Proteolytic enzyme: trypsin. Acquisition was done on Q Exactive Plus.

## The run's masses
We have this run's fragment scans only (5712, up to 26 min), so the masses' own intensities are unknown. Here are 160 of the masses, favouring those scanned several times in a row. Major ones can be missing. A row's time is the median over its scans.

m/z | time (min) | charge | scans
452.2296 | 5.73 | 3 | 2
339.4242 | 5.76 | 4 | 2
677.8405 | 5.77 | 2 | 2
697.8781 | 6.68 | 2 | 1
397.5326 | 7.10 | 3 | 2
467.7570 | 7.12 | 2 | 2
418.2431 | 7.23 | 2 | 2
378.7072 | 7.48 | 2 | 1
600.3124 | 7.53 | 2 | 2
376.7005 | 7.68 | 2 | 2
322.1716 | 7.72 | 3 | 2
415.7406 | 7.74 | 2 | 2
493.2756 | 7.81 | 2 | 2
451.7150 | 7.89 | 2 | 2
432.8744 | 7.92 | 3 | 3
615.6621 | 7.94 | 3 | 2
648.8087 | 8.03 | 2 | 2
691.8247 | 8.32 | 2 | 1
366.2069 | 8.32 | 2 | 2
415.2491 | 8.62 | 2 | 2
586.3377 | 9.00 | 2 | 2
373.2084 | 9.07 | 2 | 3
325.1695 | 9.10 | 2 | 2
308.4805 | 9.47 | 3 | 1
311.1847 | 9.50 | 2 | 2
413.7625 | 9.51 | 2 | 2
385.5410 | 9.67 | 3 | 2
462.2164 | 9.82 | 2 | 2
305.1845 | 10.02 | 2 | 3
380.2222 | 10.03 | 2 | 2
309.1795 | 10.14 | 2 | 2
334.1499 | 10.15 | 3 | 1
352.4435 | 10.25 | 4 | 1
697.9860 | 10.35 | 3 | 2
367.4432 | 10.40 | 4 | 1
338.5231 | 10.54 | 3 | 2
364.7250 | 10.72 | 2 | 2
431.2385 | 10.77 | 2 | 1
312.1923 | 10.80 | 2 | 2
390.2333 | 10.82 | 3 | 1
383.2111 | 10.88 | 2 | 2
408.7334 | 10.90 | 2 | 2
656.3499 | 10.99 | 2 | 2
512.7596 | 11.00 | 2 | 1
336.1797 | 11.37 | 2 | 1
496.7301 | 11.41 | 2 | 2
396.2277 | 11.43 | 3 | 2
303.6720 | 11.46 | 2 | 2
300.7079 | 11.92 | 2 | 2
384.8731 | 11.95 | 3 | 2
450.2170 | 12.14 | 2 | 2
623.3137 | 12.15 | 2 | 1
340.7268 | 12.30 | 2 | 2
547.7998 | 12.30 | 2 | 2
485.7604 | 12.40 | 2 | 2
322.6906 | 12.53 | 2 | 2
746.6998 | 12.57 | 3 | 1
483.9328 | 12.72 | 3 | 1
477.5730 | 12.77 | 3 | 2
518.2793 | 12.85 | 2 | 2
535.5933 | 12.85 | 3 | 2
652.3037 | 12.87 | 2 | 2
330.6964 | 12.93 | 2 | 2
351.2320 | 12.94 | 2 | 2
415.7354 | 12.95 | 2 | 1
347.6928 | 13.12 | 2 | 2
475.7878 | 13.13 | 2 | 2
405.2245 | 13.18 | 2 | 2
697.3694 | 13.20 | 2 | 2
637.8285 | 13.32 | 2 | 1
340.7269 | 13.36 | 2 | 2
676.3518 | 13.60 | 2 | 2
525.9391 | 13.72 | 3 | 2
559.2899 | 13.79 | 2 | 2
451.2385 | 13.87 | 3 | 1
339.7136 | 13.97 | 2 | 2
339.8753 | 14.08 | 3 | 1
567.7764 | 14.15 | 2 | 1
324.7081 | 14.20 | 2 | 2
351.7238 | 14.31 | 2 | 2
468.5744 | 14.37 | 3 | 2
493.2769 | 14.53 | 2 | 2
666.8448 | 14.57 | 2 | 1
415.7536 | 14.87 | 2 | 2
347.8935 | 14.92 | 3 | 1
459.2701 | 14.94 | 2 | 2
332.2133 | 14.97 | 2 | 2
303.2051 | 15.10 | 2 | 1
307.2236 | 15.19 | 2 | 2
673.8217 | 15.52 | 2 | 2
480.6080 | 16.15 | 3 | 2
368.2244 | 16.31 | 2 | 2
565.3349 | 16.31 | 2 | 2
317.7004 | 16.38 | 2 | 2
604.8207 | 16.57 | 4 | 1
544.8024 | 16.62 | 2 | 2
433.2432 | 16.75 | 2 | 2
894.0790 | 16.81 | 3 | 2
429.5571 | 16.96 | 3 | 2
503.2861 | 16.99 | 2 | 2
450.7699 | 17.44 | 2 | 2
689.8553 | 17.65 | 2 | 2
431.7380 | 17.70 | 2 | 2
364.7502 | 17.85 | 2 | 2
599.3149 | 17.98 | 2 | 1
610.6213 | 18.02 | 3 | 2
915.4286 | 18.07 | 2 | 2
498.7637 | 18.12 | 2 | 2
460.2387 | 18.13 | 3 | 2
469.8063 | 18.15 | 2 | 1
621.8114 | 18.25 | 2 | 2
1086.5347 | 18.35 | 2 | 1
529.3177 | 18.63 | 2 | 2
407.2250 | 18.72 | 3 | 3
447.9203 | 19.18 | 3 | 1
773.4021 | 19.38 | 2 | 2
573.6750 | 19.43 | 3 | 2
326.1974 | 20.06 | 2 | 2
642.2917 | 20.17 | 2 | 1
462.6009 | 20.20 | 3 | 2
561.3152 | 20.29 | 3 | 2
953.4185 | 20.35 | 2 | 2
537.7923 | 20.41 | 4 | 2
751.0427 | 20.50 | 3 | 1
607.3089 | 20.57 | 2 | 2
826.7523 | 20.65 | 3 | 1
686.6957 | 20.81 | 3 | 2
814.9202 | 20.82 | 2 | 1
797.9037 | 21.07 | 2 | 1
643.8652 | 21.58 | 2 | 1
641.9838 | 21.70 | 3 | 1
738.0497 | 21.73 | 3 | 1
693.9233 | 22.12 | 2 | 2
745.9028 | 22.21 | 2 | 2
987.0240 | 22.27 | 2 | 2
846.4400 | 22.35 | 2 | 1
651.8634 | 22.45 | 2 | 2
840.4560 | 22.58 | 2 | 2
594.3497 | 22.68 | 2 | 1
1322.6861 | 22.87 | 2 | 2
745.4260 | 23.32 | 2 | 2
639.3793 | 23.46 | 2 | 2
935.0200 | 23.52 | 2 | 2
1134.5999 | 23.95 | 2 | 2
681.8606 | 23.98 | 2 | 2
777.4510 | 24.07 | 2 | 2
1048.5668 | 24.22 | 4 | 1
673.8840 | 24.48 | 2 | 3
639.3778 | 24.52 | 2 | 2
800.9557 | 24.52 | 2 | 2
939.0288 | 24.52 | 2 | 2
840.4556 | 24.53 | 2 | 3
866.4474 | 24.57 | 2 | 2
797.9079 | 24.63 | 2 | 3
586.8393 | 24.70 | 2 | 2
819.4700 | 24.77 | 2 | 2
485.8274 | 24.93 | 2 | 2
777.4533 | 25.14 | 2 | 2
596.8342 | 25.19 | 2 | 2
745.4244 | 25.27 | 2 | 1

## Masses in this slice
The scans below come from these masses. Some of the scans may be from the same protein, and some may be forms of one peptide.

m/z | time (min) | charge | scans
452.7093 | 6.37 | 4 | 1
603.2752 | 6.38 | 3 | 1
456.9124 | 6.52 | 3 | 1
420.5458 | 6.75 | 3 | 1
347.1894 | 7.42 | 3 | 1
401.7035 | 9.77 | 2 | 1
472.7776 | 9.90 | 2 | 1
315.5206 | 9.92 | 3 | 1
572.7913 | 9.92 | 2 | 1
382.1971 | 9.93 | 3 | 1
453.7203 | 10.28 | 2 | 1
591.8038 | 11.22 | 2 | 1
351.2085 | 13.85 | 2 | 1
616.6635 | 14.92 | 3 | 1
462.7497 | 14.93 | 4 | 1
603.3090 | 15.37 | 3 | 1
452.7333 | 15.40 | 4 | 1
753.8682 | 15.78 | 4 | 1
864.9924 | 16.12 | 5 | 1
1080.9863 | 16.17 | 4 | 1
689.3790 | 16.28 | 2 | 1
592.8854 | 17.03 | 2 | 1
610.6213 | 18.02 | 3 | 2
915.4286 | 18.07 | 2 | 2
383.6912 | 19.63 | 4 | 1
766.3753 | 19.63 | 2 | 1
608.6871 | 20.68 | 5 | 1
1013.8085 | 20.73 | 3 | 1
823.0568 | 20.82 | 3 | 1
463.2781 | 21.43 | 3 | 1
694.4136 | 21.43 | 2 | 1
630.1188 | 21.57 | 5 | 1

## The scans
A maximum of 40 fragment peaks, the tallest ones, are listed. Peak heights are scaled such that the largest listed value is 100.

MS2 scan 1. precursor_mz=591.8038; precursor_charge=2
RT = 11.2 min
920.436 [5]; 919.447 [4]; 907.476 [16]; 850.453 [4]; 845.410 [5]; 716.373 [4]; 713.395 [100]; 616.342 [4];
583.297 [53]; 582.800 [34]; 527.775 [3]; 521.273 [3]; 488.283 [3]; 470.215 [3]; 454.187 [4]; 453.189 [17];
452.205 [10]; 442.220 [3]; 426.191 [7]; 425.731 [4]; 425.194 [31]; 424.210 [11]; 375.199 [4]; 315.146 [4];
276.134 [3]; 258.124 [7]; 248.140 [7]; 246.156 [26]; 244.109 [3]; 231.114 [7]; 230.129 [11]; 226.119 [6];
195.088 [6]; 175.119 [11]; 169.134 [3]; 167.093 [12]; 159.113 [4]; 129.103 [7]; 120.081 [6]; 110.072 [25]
Best hit: QFGHPQIEAR
Confidence: 0.99
Peak labels: 110.072: imm H; 120.081: imm F; 167.093: internal GH-CO; 175.119: y1; 195.088: internal GH; 226.119: internal PQ; 246.156: y2; 248.140: a2; 258.124: b2-H2O; 276.134: b2; 315.146: b3-H2O; 375.199: y3; 425.731: y7++; 442.220: a4; 452.205: b4-H2O; 453.189: b4-NH3; 470.215: b4; 488.283: y4; 527.775: y9++; 582.800: parent-H2O++; 583.297: parent-NH3++; 616.342: y5; 713.395: y6; 850.453: y7; 907.476: y8; 919.447: b8-H2O; 920.436: b8-NH3

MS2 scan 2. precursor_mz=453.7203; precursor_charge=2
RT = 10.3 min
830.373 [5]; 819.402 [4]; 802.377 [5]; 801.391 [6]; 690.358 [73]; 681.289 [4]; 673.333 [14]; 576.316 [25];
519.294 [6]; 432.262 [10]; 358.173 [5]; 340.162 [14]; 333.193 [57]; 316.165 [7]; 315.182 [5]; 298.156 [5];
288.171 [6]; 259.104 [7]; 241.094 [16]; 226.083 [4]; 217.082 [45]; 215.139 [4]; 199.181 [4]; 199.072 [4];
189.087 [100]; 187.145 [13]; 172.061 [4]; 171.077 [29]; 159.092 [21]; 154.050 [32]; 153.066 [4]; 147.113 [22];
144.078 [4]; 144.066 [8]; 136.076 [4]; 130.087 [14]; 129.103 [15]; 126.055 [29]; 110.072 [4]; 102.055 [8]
Best hit: SENGSVWK
Confidence: 0.99
Peak labels: 102.055: imm E; 129.103: y1-H2O; 130.087: y1-NH3; 147.113: y1; 159.092: imm W; 189.087: a2; 199.072: b2-H2O; 217.082: b2; 241.094: internal NGS-H2O; 259.104: internal NGS; 315.182: y2-H2O; 316.165: y2-NH3; 333.193: y2; 358.173: internal NGSV; 432.262: y3; 519.294: y4; 576.316: y5; 673.333: y6-NH3; 690.358: y6; 801.391: y7-H2O; 802.377: y7-NH3; 819.402: y7

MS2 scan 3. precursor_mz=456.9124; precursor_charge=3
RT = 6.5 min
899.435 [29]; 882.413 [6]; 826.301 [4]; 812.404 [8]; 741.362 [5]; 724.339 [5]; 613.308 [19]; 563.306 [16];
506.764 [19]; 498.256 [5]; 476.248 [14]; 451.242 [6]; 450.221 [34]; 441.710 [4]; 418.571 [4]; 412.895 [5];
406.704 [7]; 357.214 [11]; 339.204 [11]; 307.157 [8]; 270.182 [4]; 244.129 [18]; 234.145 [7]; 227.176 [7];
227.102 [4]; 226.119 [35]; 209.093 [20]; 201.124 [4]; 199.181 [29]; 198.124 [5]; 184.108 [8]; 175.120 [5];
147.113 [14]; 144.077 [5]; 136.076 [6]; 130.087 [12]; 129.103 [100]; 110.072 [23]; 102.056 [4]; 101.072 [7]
Best hit: DKLISAQHNQSK
Confidence: 0.99
Peak labels: 101.072: imm Q; 110.072: imm H; 129.103: y1-H2O; 130.087: y1-NH3; 147.113: y1; 199.181: internal LI-CO; 201.124: internal IS; 226.119: b2-H2O; 227.102: b2-NH3; 227.176: internal LI; 234.145: y2; 244.129: b2; 307.157: y5++; 339.204: b3-H2O; 357.214: b3; 406.704: y7++; 418.571: y11+++; 441.710: y8-NH3++; 450.221: y8++; 451.242: parent-NH3+++; 476.248: y4; 506.764: y9++; 563.306: y10++; 613.308: y5; 724.339: y6-NH3; 741.362: y6; 812.404: y7; 882.413: y8-NH3; 899.435: y8

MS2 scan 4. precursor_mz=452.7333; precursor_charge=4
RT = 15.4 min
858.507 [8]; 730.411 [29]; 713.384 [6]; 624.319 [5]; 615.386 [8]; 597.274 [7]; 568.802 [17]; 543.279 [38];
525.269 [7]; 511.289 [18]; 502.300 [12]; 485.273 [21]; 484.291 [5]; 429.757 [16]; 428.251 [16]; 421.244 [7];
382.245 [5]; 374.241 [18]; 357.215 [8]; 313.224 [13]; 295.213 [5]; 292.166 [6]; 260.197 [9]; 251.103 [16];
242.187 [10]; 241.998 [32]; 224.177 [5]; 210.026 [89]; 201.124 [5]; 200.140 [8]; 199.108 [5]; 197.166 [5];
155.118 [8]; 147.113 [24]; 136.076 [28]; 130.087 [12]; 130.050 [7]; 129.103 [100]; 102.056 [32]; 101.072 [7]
Best hit: KLADDEDYKDIQNLK
Confidence: 0.99
Peak labels: 101.072: imm Q; 102.056: imm E; 129.103: y1-H2O; 130.087: y1-NH3; 136.076: imm Y; 147.113: y1; 224.177: b2-H2O; 242.187: b2; 260.197: y2; 292.166: internal YK; 295.213: b3-H2O; 313.224: b3; 357.215: y3-NH3; 374.241: y3; 421.244: y7-NH3++; 428.251: b4; 429.757: y7++; 484.291: y4-H2O; 485.273: y4-NH3; 502.300: y4; 511.289: y8++; 525.269: b5-H2O; 543.279: b5; 568.802: y9++; 597.274: b10++; 615.386: y5; 624.319: y10-H2O++; 713.384: y6-NH3; 730.411: y6; 858.507: y7

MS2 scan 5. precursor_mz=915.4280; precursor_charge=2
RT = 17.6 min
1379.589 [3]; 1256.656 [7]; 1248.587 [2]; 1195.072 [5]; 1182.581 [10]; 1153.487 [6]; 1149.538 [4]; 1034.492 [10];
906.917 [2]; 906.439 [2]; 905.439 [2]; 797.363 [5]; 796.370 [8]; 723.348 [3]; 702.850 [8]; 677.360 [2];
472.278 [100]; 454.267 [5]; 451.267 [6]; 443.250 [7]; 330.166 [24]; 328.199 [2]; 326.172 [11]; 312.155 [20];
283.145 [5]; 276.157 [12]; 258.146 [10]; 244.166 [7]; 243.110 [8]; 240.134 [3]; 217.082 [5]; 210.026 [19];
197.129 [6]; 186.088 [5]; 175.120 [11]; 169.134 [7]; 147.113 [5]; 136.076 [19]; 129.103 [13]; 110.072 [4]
Best hit: YFDRVDENNPEYLR
Confidence: 0.99
Peak labels: 136.076: imm Y; 175.120: y1; 283.145: a2; 451.267: y3; 677.360: y5; 702.850: y11++; 796.370: b6; 905.439: y7; 906.439: y7 M+1; 906.917: parent-NH3++; 1034.492: y8; 1153.487: b9; 1248.587: y10; 1379.589: b11

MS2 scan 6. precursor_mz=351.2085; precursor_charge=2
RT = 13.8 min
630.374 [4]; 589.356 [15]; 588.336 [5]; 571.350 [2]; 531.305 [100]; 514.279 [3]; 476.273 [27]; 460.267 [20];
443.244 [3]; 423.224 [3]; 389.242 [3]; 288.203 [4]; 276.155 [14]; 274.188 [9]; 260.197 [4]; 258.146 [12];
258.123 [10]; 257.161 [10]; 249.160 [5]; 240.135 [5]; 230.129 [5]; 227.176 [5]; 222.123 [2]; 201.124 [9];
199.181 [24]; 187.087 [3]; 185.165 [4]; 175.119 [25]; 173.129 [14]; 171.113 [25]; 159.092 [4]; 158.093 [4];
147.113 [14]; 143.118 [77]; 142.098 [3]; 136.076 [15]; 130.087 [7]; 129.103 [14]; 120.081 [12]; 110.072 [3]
Best hit: no confident match

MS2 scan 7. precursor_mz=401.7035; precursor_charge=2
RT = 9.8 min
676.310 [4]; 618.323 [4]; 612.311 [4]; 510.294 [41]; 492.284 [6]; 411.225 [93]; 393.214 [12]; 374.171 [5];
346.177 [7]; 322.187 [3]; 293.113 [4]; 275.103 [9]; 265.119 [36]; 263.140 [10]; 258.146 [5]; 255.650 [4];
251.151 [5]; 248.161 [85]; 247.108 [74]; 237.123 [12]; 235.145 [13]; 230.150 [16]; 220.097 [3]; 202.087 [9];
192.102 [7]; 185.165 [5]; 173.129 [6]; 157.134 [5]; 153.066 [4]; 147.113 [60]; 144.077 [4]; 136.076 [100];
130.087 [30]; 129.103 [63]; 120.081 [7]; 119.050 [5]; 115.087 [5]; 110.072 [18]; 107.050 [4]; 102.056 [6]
Best hit: KEPDDAK
Confidence: 0.70
Other candidates: something unlisted (0.30)
Peak labels: 102.056: imm E; 129.103: y1-H2O; 130.087: y1-NH3; 147.113: y1; 230.150: a2; 258.146: b2

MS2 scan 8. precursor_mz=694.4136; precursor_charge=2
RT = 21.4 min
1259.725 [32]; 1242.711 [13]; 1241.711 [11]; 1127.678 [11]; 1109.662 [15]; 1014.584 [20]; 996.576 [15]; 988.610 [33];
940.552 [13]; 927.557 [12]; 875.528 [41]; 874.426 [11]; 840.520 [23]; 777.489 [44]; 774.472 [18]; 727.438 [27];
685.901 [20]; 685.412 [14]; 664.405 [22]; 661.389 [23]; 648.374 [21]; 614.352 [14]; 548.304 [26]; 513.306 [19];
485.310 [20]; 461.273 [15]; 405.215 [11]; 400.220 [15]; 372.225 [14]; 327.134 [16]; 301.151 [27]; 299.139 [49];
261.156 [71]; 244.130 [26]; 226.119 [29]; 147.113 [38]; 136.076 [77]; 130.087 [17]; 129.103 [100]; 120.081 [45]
Best hit: KGDVLTLLSSINK
Confidence: 0.99
Peak labels: 129.103: y1-H2O; 130.087: y1-NH3; 147.113: y1; 244.130: y2-NH3; 261.156: y2; 301.151: b3; 372.225: a4; 400.220: b4; 461.273: y4; 485.310: a5; 513.306: b5; 548.304: y5; 614.352: b6; 661.389: y6; 685.412: parent-H2O++; 685.901: parent-NH3++; 727.438: b7; 774.472: y7; 840.520: b8; 875.528: y8; 927.557: b9; 988.610: y9; 996.576: b10-H2O; 1014.584: b10; 1109.662: b11-H2O; 1127.678: b11; 1241.711: b12; 1242.711: b12 M+1; 1259.725: y12

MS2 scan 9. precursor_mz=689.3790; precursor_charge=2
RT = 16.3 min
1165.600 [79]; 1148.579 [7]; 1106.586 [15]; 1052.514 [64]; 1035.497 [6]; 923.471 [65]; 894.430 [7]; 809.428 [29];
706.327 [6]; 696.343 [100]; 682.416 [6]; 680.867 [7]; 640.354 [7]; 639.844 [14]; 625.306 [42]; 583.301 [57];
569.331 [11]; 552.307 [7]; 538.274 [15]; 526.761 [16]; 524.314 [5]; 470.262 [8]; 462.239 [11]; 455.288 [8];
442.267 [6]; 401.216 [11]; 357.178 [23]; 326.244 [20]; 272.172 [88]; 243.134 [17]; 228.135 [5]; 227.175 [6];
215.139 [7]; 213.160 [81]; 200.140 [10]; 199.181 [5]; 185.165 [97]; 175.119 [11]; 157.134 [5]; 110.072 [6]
Best hit: VILENIASHEPR
Confidence: 0.99
Peak labels: 110.072: imm H; 175.119: y1; 185.165: a2; 199.181: internal IL-CO; 200.140: internal NI-CO; 213.160: b2; 215.139: internal LE-CO; 227.175: internal IL; 228.135: internal NI; 243.134: internal LE; 272.172: y2; 326.244: b3; 357.178: internal LEN; 401.216: y3; 455.288: b4; 462.239: y8++; 470.262: internal ILEN; 526.761: y9++; 538.274: y4; 552.307: b5-NH3; 569.331: b5; 583.301: y10++; 625.306: y5; 639.844: y11++; 680.867: parent-NH3++; 682.416: b6; 696.343: y6; 809.428: y7; 923.471: y8; 1035.497: y9-NH3; 1052.514: y9; 1106.586: b10; 1148.579: y10-NH3; 1165.600: y10

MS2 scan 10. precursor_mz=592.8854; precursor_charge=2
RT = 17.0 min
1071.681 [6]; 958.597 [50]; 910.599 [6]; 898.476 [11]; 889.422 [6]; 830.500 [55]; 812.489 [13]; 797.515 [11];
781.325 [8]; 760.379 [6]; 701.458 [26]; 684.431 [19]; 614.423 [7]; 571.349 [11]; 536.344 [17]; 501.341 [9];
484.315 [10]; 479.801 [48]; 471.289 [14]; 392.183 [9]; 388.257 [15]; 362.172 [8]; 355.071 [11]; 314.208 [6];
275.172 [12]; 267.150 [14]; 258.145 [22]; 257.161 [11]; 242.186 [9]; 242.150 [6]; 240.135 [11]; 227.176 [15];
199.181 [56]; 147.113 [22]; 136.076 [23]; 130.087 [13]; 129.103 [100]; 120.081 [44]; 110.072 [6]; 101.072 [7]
Best hit: LLKESLLLQK
Confidence: 0.99
Peak labels: 101.072: imm Q; 129.103: y1-H2O; 130.087: y1-NH3; 147.113: y1; 199.181: a2; 227.176: b2; 242.150: internal LQ; 242.186: internal LK; 257.161: y2-H2O; 258.145: y2-NH3; 275.172: y2; 314.208: internal SLL; 388.257: y3; 471.289: y8-NH3++; 479.801: y8++; 484.315: b4; 501.341: y4; 536.344: y9++; 571.349: b5; 614.423: y5; 684.431: b6; 701.458: y6; 797.515: b7; 812.489: y7-H2O; 830.500: y7; 910.599: b8; 958.597: y8; 1071.681: y9

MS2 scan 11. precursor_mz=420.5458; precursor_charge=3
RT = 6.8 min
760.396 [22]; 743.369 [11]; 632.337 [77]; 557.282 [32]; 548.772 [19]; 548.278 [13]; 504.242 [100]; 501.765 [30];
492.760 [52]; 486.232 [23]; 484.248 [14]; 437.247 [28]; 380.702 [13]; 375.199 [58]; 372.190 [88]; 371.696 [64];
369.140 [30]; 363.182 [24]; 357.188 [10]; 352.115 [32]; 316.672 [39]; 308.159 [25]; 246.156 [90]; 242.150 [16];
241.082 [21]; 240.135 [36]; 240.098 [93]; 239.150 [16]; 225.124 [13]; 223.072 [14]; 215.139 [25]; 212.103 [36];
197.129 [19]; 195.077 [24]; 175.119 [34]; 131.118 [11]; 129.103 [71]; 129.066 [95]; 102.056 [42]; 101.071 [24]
Best hit: EQELQKEEAR
Confidence: 0.99
Peak labels: 101.071: imm Q; 102.056: a1; 175.119: y1; 240.098: b2-H2O; 241.082: b2-NH3; 242.150: internal LQ; 246.156: y2; 308.159: y5-NH3++; 316.672: y5++; 357.188: y3-H2O; 369.140: b3-H2O; 371.696: y6-H2O++; 372.190: y6-NH3++; 375.199: y3; 380.702: y6++; 437.247: y7++; 486.232: y4-H2O; 492.760: y8-H2O++; 501.765: y8++; 504.242: y4; 557.282: y9-NH3++; 632.337: y5; 743.369: y6-NH3; 760.396: y6

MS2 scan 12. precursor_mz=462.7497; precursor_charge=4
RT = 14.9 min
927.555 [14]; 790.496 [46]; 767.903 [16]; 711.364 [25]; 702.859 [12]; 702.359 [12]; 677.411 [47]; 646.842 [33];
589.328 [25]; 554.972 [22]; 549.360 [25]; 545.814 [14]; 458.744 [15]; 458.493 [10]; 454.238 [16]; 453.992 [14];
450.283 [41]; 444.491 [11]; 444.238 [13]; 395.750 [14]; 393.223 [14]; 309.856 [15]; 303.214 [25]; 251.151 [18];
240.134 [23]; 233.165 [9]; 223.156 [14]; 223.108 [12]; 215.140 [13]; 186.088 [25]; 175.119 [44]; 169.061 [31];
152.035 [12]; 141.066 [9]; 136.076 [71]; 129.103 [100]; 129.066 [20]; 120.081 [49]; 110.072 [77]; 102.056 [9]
Best hit: GQKLEDSYHLQVFKR
Confidence: 0.99
Peak labels: 102.056: imm E; 110.072: imm H; 120.081: imm F; 136.076: imm Y; 169.061: b2-NH3; 175.119: y1; 186.088: b2; 223.156: internal HL-CO; 251.151: internal HL; 303.214: y2; 309.856: y7+++; 393.223: y9+++; 395.750: y6++; 450.283: y3; 458.493: parent-NH3++++; 458.744: parent-NH3++++ M+1; 545.814: y8++; 554.972: y13+++; 589.328: y9++; 646.842: y10++; 677.411: y5; 702.359: y11-H2O++; 702.859: y11-H2O++ M+1; 711.364: y11++; 767.903: y12++; 790.496: y6; 927.555: y7

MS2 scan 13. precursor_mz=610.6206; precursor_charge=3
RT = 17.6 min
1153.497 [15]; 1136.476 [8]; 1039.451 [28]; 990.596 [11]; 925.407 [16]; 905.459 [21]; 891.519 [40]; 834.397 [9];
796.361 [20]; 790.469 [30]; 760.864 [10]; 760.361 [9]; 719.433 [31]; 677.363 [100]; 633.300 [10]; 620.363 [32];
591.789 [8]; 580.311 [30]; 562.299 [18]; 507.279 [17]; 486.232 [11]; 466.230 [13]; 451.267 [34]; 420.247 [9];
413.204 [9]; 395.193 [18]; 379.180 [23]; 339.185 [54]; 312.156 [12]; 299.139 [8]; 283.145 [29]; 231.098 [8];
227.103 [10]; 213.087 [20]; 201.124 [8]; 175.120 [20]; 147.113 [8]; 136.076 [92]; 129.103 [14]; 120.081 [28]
The same neutral mass as scan 5, at another charge and at about the same time. The peaks in common include scan 5's b6, b9, y1, y3 and y5.
Best hit: YFDRVDENNPEYLR
Confidence: 0.99
Peak labels: 120.081: imm F; 136.076: imm Y; 175.120: y1; 227.103: internal PE; 283.145: a2; 339.185: y5++; 451.267: y3; 486.232: internal DRVD; 562.299: y4-H2O; 580.311: y4; 677.363: y5; 760.361: y12++; 760.864: y12++ M+1; 796.361: b6; 925.407: b7; 1039.451: b8; 1136.476: b9-NH3; 1153.497: b9

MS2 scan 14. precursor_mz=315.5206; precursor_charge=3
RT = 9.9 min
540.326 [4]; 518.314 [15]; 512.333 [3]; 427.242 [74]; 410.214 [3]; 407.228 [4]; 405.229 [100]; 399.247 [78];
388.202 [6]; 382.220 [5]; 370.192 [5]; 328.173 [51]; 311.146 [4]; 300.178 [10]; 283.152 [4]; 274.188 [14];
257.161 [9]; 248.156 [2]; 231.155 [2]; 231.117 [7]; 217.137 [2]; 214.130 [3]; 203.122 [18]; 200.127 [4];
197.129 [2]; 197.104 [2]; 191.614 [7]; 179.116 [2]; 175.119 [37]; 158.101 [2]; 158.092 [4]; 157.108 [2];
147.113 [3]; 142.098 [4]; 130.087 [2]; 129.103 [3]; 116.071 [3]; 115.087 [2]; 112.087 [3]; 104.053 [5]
Best hit: RGNVIMVR
Confidence: 0.99
Peak labels: 104.053: imm M; 112.087: imm R-NH3; 157.108: y1-H2O; 158.092: y1-NH3; 175.119: y1; 197.104: b2-NH3; 203.122: internal MV-CO; 214.130: b2; 231.117: internal MV; 257.161: y2-NH3; 274.188: y2; 300.178: a3; 311.146: b3-NH3; 328.173: b3; 388.202: y3-NH3; 399.247: a4; 405.229: y3; 410.214: b4-NH3; 427.242: b4; 512.333: a5; 518.314: y4; 540.326: b5

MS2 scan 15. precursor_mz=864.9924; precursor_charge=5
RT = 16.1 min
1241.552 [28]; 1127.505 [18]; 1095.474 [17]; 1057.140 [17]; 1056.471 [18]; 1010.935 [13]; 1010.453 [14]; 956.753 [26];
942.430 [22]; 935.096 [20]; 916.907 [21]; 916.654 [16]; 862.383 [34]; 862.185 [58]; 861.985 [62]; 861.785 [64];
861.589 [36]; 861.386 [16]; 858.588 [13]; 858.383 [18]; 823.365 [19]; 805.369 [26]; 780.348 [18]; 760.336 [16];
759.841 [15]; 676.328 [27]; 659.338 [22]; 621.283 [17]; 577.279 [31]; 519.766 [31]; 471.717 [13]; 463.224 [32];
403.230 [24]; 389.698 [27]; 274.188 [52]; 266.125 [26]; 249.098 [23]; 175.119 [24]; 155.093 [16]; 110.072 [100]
Best hit: HQQHKHEIDSYDDRFQSADETGQDLVNANHEASDEVR
Confidence: 0.90
Peak labels: 110.072: imm H; 175.119: y1; 249.098: b2-NH3; 266.125: b2; 274.188: y2; 389.698: b6-H2O++; 403.230: y3; 463.224: b7++; 471.717: y8++; 519.766: b8++; 577.279: b9++; 621.283: y11++; 659.338: b5; 676.328: y6; 759.841: b12++; 760.336: b12++ M+1; 805.369: y7; 861.386: parent-H2O^5; 861.589: parent-NH3^5; 861.785: parent-NH3^5 M+1; 861.985: parent-NH3^5 M+2; 862.185: parent-NH3^5 M+3; 935.096: y25+++; 942.430: y8; 956.753: b24+++; 1056.471: y9; 1127.505: y10; 1241.552: y11

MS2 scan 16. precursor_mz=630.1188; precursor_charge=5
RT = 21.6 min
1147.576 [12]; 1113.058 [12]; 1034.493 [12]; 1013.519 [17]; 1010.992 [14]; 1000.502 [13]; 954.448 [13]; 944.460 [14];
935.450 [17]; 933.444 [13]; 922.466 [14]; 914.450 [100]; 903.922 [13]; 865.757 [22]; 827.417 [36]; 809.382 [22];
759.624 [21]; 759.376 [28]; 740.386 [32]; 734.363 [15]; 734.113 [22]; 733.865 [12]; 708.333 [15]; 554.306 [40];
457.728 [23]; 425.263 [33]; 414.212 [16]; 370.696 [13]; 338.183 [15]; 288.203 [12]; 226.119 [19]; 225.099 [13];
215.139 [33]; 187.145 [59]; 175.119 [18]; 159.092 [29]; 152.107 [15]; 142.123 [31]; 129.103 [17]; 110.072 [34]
Best hit: LTLSHPSDAPQIQEMKEDLVSSWEHIR
Confidence: 0.99
Peak labels: 110.072: imm H; 159.092: imm W; 175.119: y1; 187.145: a2; 215.139: b2; 225.099: internal SH; 226.119: internal PQ; 288.203: y2; 338.183: internal LSH; 370.696: y5++; 414.212: y6++; 425.263: y3; 457.728: y7++; 554.306: y4; 740.386: y5; 827.417: y6; 865.757: y22+++; 914.450: y7; 922.466: b9; 935.450: y15-NH3++; 1000.502: y16++; 1010.992: b18++; 1013.519: y8; 1113.058: y18++; 1147.576: b11

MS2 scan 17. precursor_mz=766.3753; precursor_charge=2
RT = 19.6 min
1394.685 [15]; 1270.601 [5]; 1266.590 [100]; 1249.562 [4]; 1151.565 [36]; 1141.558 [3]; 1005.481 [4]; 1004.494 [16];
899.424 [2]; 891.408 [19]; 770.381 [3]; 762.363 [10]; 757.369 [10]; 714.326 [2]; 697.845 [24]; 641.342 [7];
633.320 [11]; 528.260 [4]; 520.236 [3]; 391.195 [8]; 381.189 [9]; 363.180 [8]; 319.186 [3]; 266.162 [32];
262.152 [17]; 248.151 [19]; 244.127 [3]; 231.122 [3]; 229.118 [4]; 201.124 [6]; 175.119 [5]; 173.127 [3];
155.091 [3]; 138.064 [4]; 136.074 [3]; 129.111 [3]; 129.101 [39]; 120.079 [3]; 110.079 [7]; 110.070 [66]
Best hit: HKDFLEELEESR
Confidence: 0.99
Peak labels: 110.070: imm H; 120.079: imm F; 175.119: y1; 248.151: b2-H2O; 262.152: y2; 266.162: b2; 363.180: b3-H2O; 381.189: b3; 391.195: y3; 520.236: y4; 528.260: b4; 633.320: y5; 641.342: b5; 697.845: y11++; 757.369: parent-H2O++; 762.363: y6; 770.381: b6; 891.408: y7; 899.424: b7; 1004.494: y8; 1141.558: b9; 1151.565: y9; 1249.562: y10-NH3; 1266.590: y10; 1270.601: b10; 1394.685: y11

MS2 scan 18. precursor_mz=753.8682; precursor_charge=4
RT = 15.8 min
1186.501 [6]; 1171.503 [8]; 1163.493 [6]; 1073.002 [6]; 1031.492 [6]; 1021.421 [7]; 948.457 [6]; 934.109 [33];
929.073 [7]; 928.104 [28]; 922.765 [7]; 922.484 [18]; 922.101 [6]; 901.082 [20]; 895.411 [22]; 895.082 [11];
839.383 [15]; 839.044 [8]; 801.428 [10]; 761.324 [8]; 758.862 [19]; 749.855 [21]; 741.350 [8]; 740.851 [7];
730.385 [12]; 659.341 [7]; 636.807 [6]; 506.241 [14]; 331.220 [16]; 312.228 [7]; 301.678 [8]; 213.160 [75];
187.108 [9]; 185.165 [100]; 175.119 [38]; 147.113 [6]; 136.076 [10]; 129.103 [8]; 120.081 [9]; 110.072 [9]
Best hit: VLVSVSEHTWTEQPEAESSQADRDRR
Confidence: 0.90
Peak labels: 110.072: imm H; 175.119: y1; 185.165: a2; 187.108: internal VS; 213.160: b2; 301.678: y4++; 312.228: b3; 331.220: y2; 506.241: y13+++; 636.807: y11-H2O++; 749.855: y13-H2O++; 758.862: y13++; 839.044: y21+++; 839.383: y21+++ M+1; 901.082: y23+++; 934.109: y24+++

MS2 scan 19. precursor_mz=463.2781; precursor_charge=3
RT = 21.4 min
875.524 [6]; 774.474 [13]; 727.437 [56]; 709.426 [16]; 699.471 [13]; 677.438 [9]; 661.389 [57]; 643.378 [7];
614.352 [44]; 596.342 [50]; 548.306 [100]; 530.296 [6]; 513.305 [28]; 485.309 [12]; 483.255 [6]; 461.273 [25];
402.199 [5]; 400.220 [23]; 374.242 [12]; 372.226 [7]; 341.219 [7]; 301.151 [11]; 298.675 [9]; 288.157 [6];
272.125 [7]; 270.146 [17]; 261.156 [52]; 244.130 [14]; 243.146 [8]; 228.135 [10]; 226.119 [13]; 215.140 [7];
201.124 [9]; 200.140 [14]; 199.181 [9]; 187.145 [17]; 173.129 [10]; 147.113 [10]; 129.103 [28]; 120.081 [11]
Same neutral mass as scan 8, at another charge and at about the same time. The peaks in common include scan 8's b7, y1, y2, y4, y5, y6, y7 and y8.
Best hit: KGDVLTLLSSINK
Confidence: 0.99
Peak labels: 129.103: y1-H2O; 147.113: y1; 173.129: internal LS-CO; 187.145: internal LT-CO; 200.140: internal IN-CO; 201.124: internal LS; 215.140: internal LT; 228.135: internal IN; 243.146: y2-H2O; 244.130: y2-NH3; 261.156: y2; 270.146: internal LSS-H2O; 272.125: internal GDV; 288.157: internal LSS; 298.675: b6-H2O++; 301.151: b3; 372.226: a4; 374.242: y3; 400.220: b4; 402.199: internal SSIN; 461.273: y4; 485.309: a5; 513.305: b5; 530.296: y5-H2O; 548.306: y5; 596.342: b6-H2O; 614.352: b6; 643.378: y6-H2O; 661.389: y6; 709.426: b7-H2O; 727.437: b7; 774.474: y7; 875.524: y8

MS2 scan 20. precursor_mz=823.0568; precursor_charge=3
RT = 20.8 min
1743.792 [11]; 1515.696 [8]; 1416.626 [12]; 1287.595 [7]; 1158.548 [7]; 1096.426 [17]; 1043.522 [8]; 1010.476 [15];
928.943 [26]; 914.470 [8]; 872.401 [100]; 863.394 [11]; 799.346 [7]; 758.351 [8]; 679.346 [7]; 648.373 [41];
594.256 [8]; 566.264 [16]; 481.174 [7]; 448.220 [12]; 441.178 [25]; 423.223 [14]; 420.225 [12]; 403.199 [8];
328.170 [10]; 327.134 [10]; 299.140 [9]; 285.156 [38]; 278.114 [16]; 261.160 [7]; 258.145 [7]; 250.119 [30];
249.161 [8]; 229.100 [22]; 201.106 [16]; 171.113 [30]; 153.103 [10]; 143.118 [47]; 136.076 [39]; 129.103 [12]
Best hit: GLNYYLPMVEEDEHEPKFEK
Confidence: 0.99
Peak labels: 129.103: y1-H2O; 136.076: imm Y; 143.118: a2; 153.103: b2-H2O; 171.113: b2; 201.106: internal PM-CO; 229.100: internal PM; 250.119: internal NY-CO; 258.145: y2-H2O; 278.114: internal NY; 285.156: b3; 299.140: internal YY-CO; 327.134: internal YY; 328.170: internal PMV; 420.225: a4; 423.223: y3; 441.178: internal NYY; 448.220: b4; 594.256: b5-NH3; 648.373: y5; 758.351: y12++; 863.394: y14-H2O++; 872.401: y14++; 914.470: y7; 928.943: y15++; 1010.476: y16++; 1043.522: y8; 1158.548: y9; 1287.595: y10; 1416.626: y11; 1515.696: y12; 1743.792: y14

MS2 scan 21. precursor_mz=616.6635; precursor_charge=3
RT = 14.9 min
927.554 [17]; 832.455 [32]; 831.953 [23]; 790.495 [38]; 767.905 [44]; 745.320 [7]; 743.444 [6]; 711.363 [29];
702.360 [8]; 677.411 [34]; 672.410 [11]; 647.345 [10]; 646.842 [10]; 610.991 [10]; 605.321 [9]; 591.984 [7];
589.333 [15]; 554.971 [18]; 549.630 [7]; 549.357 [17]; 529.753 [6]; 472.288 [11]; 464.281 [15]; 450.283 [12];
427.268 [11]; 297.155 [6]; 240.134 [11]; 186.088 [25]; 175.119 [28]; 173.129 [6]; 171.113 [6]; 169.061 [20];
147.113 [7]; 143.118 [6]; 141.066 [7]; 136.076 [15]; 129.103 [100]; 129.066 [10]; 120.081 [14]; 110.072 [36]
The same neutral mass as scan 12, in a different charge state and at about the same time. Shared peaks include scan 12's y5, y6, y7, y9++, y10++, y11++, y12++ and y13+++.
Best hit: GQKLEDSYHLQVFKR
Confidence: 0.99
Peak labels: 110.072: imm H; 120.081: imm F; 136.076: imm Y; 169.061: b2-NH3; 175.119: y1; 186.088: b2; 297.155: b3-NH3; 427.268: b4; 450.283: y3; 464.281: y7++; 529.753: b9++; 549.357: y4; 554.971: y13+++; 589.333: y9++; 610.991: parent-NH3+++; 646.842: y10++; 647.345: y10++ M+1; 677.411: y5; 702.360: y11-H2O++; 711.363: y11++; 767.905: y12++; 790.495: y6; 831.953: y13++; 832.455: y13++ M+1; 927.554: y7

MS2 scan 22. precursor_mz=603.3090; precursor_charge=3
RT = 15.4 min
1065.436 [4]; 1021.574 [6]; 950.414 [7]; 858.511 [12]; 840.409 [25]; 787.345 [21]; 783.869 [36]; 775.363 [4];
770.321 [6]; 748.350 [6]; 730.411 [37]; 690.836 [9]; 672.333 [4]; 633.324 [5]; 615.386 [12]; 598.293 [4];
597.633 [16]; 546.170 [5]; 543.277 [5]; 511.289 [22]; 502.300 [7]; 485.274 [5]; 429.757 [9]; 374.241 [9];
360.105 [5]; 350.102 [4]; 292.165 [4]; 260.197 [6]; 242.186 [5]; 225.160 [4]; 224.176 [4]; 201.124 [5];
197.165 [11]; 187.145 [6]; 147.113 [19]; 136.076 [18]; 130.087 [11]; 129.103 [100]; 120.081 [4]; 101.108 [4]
Same neutral mass as scan 4, in a different charge state and at about the same time. Shared peaks include that scan's y2, y3, y4, y5, y6, y7, y7++ and y8++.
Best hit: KLADDEDYKDIQNLK
Confidence: 0.99
Peak labels: 101.108: a1; 129.103: y1-H2O; 130.087: y1-NH3; 136.076: imm Y; 147.113: y1; 224.176: b2-H2O; 225.160: b2-NH3; 242.186: b2; 260.197: y2; 292.165: internal YK; 360.105: internal DDE; 374.241: y3; 429.757: y7++; 485.274: y4-NH3; 502.300: y4; 511.289: y8++; 543.277: b5; 597.633: parent-NH3+++; 615.386: y5; 633.324: y10++; 690.836: y11++; 730.411: y6; 748.350: y12++; 770.321: b7-NH3; 775.363: y13-NH3++; 783.869: y13++; 787.345: b7; 840.409: y14++; 858.511: y7; 950.414: b8; 1021.574: y8

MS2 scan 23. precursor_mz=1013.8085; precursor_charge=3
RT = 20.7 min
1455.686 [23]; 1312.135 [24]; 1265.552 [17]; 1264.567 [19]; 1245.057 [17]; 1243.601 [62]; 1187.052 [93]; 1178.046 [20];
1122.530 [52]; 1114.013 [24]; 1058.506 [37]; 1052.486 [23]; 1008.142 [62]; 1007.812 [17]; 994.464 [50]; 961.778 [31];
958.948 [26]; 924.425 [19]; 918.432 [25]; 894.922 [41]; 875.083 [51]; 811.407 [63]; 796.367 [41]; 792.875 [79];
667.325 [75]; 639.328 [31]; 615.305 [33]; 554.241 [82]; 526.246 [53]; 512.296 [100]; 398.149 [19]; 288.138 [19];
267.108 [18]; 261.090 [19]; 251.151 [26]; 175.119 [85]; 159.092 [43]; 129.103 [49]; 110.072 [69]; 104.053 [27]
Best hit: GVMEHLEQQAQGFPEEFRDSPDVTHR
Confidence: 0.99
Peak labels: 104.053: imm M; 110.072: imm H; 129.103: a2; 175.119: y1; 251.151: internal HL; 261.090: internal ME; 267.108: internal EH; 288.138: b3; 398.149: internal MEH; 512.296: y4; 526.246: a5; 554.241: b5; 615.305: y10++; 639.328: a6; 667.325: b6; 792.875: y13++; 796.367: b7; 811.407: y7; 894.922: y15++; 924.425: b8; 958.948: y16++; 961.778: y24+++; 994.464: y17++; 1007.812: parent-H2O+++; 1008.142: parent-NH3+++; 1052.486: b9; 1058.506: y18++; 1114.013: y19-NH3++; 1122.530: y19++; 1178.046: y20-H2O++; 1187.052: y20++; 1243.601: y21++; 1264.567: b22++; 1312.135: y22++; 1455.686: b13

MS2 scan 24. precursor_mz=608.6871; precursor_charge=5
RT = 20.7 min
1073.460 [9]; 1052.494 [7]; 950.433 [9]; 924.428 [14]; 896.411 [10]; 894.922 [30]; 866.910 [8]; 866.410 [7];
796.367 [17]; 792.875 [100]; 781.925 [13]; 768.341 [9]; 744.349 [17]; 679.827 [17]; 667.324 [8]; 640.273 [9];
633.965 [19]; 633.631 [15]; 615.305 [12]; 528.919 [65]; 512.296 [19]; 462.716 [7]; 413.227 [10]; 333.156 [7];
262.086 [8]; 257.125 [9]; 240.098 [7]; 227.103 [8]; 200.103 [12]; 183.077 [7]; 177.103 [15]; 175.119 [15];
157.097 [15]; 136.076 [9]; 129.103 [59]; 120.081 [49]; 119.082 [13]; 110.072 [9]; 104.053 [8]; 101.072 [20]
The same neutral mass as scan 23, at another charge and at about the same time. Shared peaks include scan 23's b7, b8, b9, y1, y4, y10++, y13++ and y15++.
Best hit: GVMEHLEQQAQGFPEEFRDSPDVTHR
Confidence: 0.99
Peak labels: 101.072: imm Q; 104.053: imm M; 110.072: imm H; 120.081: imm F; 129.103: a2; 157.097: b2; 175.119: y1; 200.103: internal QA; 227.103: internal PE; 257.125: internal QQ; 333.156: internal QGF; 413.227: y3; 462.716: b8++; 512.296: y4; 528.919: y13+++; 615.305: y10++; 667.324: b6; 679.827: y11++; 744.349: y12++; 792.875: y13++; 796.367: b7; 866.410: y14++; 866.910: y14++ M+1; 894.922: y15++; 924.428: b8; 950.433: y16-NH3++; 1052.494: b9

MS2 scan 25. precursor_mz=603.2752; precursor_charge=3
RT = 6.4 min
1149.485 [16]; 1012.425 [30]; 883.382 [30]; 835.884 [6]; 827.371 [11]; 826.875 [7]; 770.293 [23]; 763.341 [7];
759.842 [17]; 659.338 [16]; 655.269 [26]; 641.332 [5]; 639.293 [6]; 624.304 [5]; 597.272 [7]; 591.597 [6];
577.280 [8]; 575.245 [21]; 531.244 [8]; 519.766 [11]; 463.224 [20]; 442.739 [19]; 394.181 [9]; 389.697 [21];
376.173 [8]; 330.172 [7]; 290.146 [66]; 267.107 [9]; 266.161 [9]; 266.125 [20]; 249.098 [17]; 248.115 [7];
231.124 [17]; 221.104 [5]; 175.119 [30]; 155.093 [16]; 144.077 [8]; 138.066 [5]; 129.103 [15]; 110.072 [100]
Against scan 15, this peptide measures about 2513.12 Da lighter. Recurring here: scan 15's b2, b5, b7++, b8++, b9++, b12++ and y1.
Best hit: HQQHKHEIDSYDDR
Confidence: 0.99
Peak labels: 110.072: imm H; 175.119: y1; 248.115: b2-H2O; 249.098: b2-NH3; 266.125: b2; 266.161: internal HK; 267.107: internal HE; 290.146: y2; 330.172: b5++; 376.173: b3-H2O; 389.697: b6-H2O++; 394.181: b3; 463.224: b7++; 519.766: b8++; 531.244: b4; 575.245: y9++; 577.280: b9++; 597.272: parent-H2O+++; 639.293: y10++; 641.332: b5-H2O; 655.269: y5; 659.338: b5; 759.842: b12++; 763.341: y12-NH3++; 770.293: y6; 826.875: y13-H2O++; 827.371: y13-NH3++; 835.884: y13++; 883.382: y7; 1012.425: y8; 1149.485: y9

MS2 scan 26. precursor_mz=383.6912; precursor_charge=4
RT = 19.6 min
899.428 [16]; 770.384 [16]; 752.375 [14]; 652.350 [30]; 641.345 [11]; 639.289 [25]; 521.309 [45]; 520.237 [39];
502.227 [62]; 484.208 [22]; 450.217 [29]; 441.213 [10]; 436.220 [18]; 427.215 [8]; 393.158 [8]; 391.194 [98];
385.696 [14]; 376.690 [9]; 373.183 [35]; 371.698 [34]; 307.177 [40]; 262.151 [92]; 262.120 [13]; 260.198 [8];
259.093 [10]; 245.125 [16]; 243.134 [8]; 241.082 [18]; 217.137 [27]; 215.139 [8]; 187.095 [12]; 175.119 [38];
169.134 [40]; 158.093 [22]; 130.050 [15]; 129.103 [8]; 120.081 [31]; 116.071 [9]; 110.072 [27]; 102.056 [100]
Same neutral mass as scan 17, in a different charge state and at about the same time. Shared peaks include scan 17's b5, b6, b7, y1, y2, y3 and y4.
Best hit: HKDFLEELEESR
Confidence: 0.99
Peak labels: 102.056: imm E; 110.072: imm H; 120.081: imm F; 158.093: y1-NH3; 175.119: y1; 187.095: y3-H2O++; 215.139: internal LE-CO; 241.082: internal EE-H2O; 243.134: internal LE; 245.125: y2-NH3; 259.093: internal EE; 262.151: y2; 373.183: y3-H2O; 376.690: b6-H2O++; 385.696: b6++; 391.194: y3; 441.213: b7-H2O++; 450.217: b7++; 502.227: y4-H2O; 520.237: y4; 641.345: b5; 752.375: b6-H2O; 770.384: b6; 899.428: b7

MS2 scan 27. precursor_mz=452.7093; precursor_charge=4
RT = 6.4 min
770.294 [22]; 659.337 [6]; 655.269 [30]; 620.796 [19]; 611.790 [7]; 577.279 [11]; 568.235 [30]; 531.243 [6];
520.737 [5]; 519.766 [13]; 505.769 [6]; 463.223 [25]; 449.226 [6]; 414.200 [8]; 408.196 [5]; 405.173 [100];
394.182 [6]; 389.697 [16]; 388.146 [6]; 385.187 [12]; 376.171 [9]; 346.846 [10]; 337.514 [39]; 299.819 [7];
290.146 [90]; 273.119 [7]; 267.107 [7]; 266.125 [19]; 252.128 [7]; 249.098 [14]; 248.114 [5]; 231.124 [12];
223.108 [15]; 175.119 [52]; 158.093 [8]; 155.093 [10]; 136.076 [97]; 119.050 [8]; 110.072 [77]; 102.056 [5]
The same neutral mass as scan 25, at another charge and at about the same time. The peaks in common include scan 25's b5, b7++, b8++, b9++, y1, y2, y5 and y6.
Best hit: HQQHKHEIDSYDDR
Confidence: 0.99
Peak labels: 102.056: imm E; 110.072: imm H; 136.076: imm Y; 158.093: y1-NH3; 175.119: y1; 248.114: b2-H2O; 249.098: b2-NH3; 266.125: b2; 267.107: internal HE; 273.119: y2-NH3; 290.146: y2; 346.846: b8+++; 376.171: b3-H2O; 385.187: b9+++; 388.146: y3-NH3; 389.697: b6-H2O++; 394.182: b3; 405.173: y3; 414.200: b10+++; 463.223: b7++; 519.766: b8++; 531.243: b4; 568.235: y4; 577.279: b9++; 611.790: b10-H2O++; 620.796: b10++; 655.269: y5; 659.337: b5; 770.294: y6

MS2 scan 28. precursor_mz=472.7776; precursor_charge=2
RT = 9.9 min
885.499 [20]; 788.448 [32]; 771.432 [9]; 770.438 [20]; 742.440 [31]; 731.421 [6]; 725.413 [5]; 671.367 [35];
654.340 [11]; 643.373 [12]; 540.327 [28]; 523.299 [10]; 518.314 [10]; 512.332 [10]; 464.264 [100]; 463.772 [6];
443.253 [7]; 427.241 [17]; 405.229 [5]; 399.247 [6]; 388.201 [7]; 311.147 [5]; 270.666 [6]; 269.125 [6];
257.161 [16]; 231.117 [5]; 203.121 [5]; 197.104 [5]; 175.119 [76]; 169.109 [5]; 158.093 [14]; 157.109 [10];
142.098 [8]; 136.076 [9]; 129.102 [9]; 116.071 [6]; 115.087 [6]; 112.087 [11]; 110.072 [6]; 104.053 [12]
The same neutral mass as scan 14, at another charge and at about the same time. Recurring here: scan 14's b4, b5, y1, y3 and y4.
Best hit: RGNVIMVR
Confidence: 0.99
Peak labels: 104.053: imm M; 112.087: imm R-NH3; 157.109: y1-H2O; 158.093: y1-NH3; 175.119: y1; 197.104: b2-NH3; 203.121: internal MV-CO; 231.117: internal MV; 257.161: y2-NH3; 270.666: b5++; 311.147: b3-NH3; 388.201: y3-NH3; 399.247: a4; 405.229: y3; 427.241: b4; 463.772: parent-H2O++; 464.264: parent-NH3++; 512.332: a5; 518.314: y4; 523.299: b5-NH3; 540.327: b5; 643.373: a6; 654.340: b6-NH3; 671.367: b6; 731.421: y6; 742.440: a7; 770.438: b7; 788.448: y7

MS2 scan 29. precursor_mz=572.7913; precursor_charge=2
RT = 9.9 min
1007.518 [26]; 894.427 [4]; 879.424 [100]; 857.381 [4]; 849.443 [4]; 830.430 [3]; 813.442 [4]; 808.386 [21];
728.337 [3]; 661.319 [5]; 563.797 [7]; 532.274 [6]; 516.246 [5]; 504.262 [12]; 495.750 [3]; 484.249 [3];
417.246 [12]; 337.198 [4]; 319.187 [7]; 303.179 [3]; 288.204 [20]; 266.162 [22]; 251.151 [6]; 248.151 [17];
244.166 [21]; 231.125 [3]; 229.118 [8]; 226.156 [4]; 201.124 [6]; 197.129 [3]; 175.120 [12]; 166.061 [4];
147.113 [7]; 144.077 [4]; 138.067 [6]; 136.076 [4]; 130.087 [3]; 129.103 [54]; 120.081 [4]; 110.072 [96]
Best hit: HKAFEDELR
Confidence: 0.99
Peak labels: 110.072: imm H; 120.081: imm F; 175.120: y1; 248.151: b2-H2O; 266.162: b2; 288.204: y2; 319.187: b3-H2O; 337.198: b3; 417.246: y3; 495.750: y8-NH3++; 504.262: y8++; 532.274: y4; 661.319: y5; 728.337: b6; 808.386: y6; 857.381: b7; 879.424: y7; 1007.518: y8

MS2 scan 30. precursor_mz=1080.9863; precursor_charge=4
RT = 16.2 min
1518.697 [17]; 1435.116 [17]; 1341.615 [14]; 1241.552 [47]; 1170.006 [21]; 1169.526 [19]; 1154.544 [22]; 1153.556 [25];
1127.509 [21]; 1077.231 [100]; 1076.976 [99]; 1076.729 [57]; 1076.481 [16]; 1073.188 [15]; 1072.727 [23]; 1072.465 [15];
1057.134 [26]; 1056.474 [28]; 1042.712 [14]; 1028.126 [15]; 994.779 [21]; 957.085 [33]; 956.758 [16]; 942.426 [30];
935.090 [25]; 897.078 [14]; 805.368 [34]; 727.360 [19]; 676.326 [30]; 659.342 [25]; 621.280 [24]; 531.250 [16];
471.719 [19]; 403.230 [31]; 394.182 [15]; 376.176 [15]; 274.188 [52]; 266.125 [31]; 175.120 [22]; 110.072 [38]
The same neutral mass as scan 15, in a different charge state and at about the same time. The peaks in common include scan 15's y7, y8, y8++, y9, y10, y11, y11++ and y25+++.
Best hit: HQQHKHEIDSYDDRFQSADETGQDLVNANHEASDEVR
Confidence: 0.99
Peak labels: 110.072: imm H; 175.120: y1; 266.125: b2; 274.188: y2; 376.176: b3-H2O; 394.182: b3; 403.230: y3; 471.719: y8++; 531.250: b4; 621.280: y11++; 659.342: b5; 676.326: y6; 727.360: y13++; 805.368: y7; 935.090: y25+++; 942.426: y8; 956.758: b24+++; 957.085: b24+++ M+1; 1056.474: y9; 1076.481: b17++; 1076.729: parent-NH3++++; 1076.976: y20-NH3++; 1127.509: y10; 1153.556: b9; 1169.526: b19++; 1241.552: y11; 1518.697: b12

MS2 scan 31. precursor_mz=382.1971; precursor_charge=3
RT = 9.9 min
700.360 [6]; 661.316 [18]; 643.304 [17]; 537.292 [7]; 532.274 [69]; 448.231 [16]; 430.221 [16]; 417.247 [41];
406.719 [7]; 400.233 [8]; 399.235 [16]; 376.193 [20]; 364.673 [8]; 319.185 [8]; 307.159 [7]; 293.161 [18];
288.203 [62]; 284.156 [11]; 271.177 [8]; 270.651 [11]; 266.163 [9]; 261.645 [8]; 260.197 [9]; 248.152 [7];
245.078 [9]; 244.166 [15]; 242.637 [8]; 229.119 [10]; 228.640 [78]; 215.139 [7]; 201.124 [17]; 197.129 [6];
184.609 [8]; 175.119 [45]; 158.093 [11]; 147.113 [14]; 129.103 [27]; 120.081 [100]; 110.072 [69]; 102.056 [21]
The same neutral mass as scan 29, at another charge and at about the same time. The peaks in common include that scan's b2, y1, y2, y3, y4 and y5.
Best hit: HKAFEDELR
Confidence: 0.99
Peak labels: 102.056: imm E; 110.072: imm H; 120.081: imm F; 158.093: y1-NH3; 175.119: y1; 242.637: b4++; 245.078: internal ED; 248.152: b2-H2O; 266.163: b2; 271.177: y2-NH3; 288.203: y2; 307.159: b5++; 319.185: b3-H2O; 364.673: b6++; 376.193: parent-H2O+++; 399.235: y3-H2O; 417.247: y3; 532.274: y4; 643.304: y5-H2O; 661.316: y5

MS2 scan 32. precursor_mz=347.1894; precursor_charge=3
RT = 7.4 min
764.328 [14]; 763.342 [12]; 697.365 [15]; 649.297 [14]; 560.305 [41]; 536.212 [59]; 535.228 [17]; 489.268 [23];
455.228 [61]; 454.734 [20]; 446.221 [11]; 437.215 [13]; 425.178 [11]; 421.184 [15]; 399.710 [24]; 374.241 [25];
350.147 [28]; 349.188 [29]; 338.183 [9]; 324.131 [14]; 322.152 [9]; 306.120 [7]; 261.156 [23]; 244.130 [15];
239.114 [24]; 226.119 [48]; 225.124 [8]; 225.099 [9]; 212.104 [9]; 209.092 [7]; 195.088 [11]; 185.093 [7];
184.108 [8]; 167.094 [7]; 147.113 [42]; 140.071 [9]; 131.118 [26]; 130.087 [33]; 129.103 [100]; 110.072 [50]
Best hit: LQTHADLNK
Confidence: 0.99
Peak labels: 110.072: imm H; 129.103: y1-H2O; 130.087: y1-NH3; 147.113: y1; 225.124: b2-NH3; 239.114: internal TH; 244.130: y2-NH3; 261.156: y2; 324.131: internal HAD; 349.188: y6++; 374.241: y3; 399.710: y7++; 425.178: internal THAD; 437.215: internal HADL; 454.734: y8-H2O++; 455.228: y8-NH3++; 489.268: y4; 560.305: y5; 649.297: b6-NH3; 697.365: y6

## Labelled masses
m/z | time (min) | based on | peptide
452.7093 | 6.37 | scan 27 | HQQHKHEIDSYDDR
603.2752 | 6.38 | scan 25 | HQQHKHEIDSYDDR
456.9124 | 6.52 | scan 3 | DKLISAQHNQSK
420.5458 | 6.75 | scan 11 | EQELQKEEAR
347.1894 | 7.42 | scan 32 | LQTHADLNK
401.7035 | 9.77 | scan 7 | KEPDDAK (uncertain)
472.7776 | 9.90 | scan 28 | RGNVIMVR
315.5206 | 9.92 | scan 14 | RGNVIMVR
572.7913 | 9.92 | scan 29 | HKAFEDELR
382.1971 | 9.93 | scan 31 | HKAFEDELR
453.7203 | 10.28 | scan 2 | SENGSVWK
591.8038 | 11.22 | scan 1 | QFGHPQIEAR
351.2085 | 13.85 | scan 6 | unassigned
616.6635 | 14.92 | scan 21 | GQKLEDSYHLQVFKR
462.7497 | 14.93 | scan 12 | GQKLEDSYHLQVFKR
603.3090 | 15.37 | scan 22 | KLADDEDYKDIQNLK
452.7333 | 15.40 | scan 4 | KLADDEDYKDIQNLK
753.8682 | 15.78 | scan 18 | VLVSVSEHTWTEQPEAESSQADRDRR
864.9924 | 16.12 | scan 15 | HQQHKHEIDSYDDRFQSADETGQDLVNANHEASDEVR
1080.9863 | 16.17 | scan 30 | HQQHKHEIDSYDDRFQSADETGQDLVNANHEASDEVR
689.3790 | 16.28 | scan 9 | VILENIASHEPR
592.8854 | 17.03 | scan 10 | LLKESLLLQK
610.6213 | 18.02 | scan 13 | YFDRVDENNPEYLR
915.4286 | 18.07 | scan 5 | YFDRVDENNPEYLR
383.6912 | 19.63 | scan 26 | HKDFLEELEESR
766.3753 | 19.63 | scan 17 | HKDFLEELEESR
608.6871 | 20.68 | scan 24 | GVMEHLEQQAQGFPEEFRDSPDVTHR
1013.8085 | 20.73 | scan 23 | GVMEHLEQQAQGFPEEFRDSPDVTHR
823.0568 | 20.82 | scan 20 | GLNYYLPMVEEDEHEPKFEK
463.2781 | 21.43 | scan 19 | KGDVLTLLSSINK
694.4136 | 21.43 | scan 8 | KGDVLTLLSSINK
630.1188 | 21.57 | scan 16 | LTLSHPSDAPQIQEMKEDLVSSWEHIR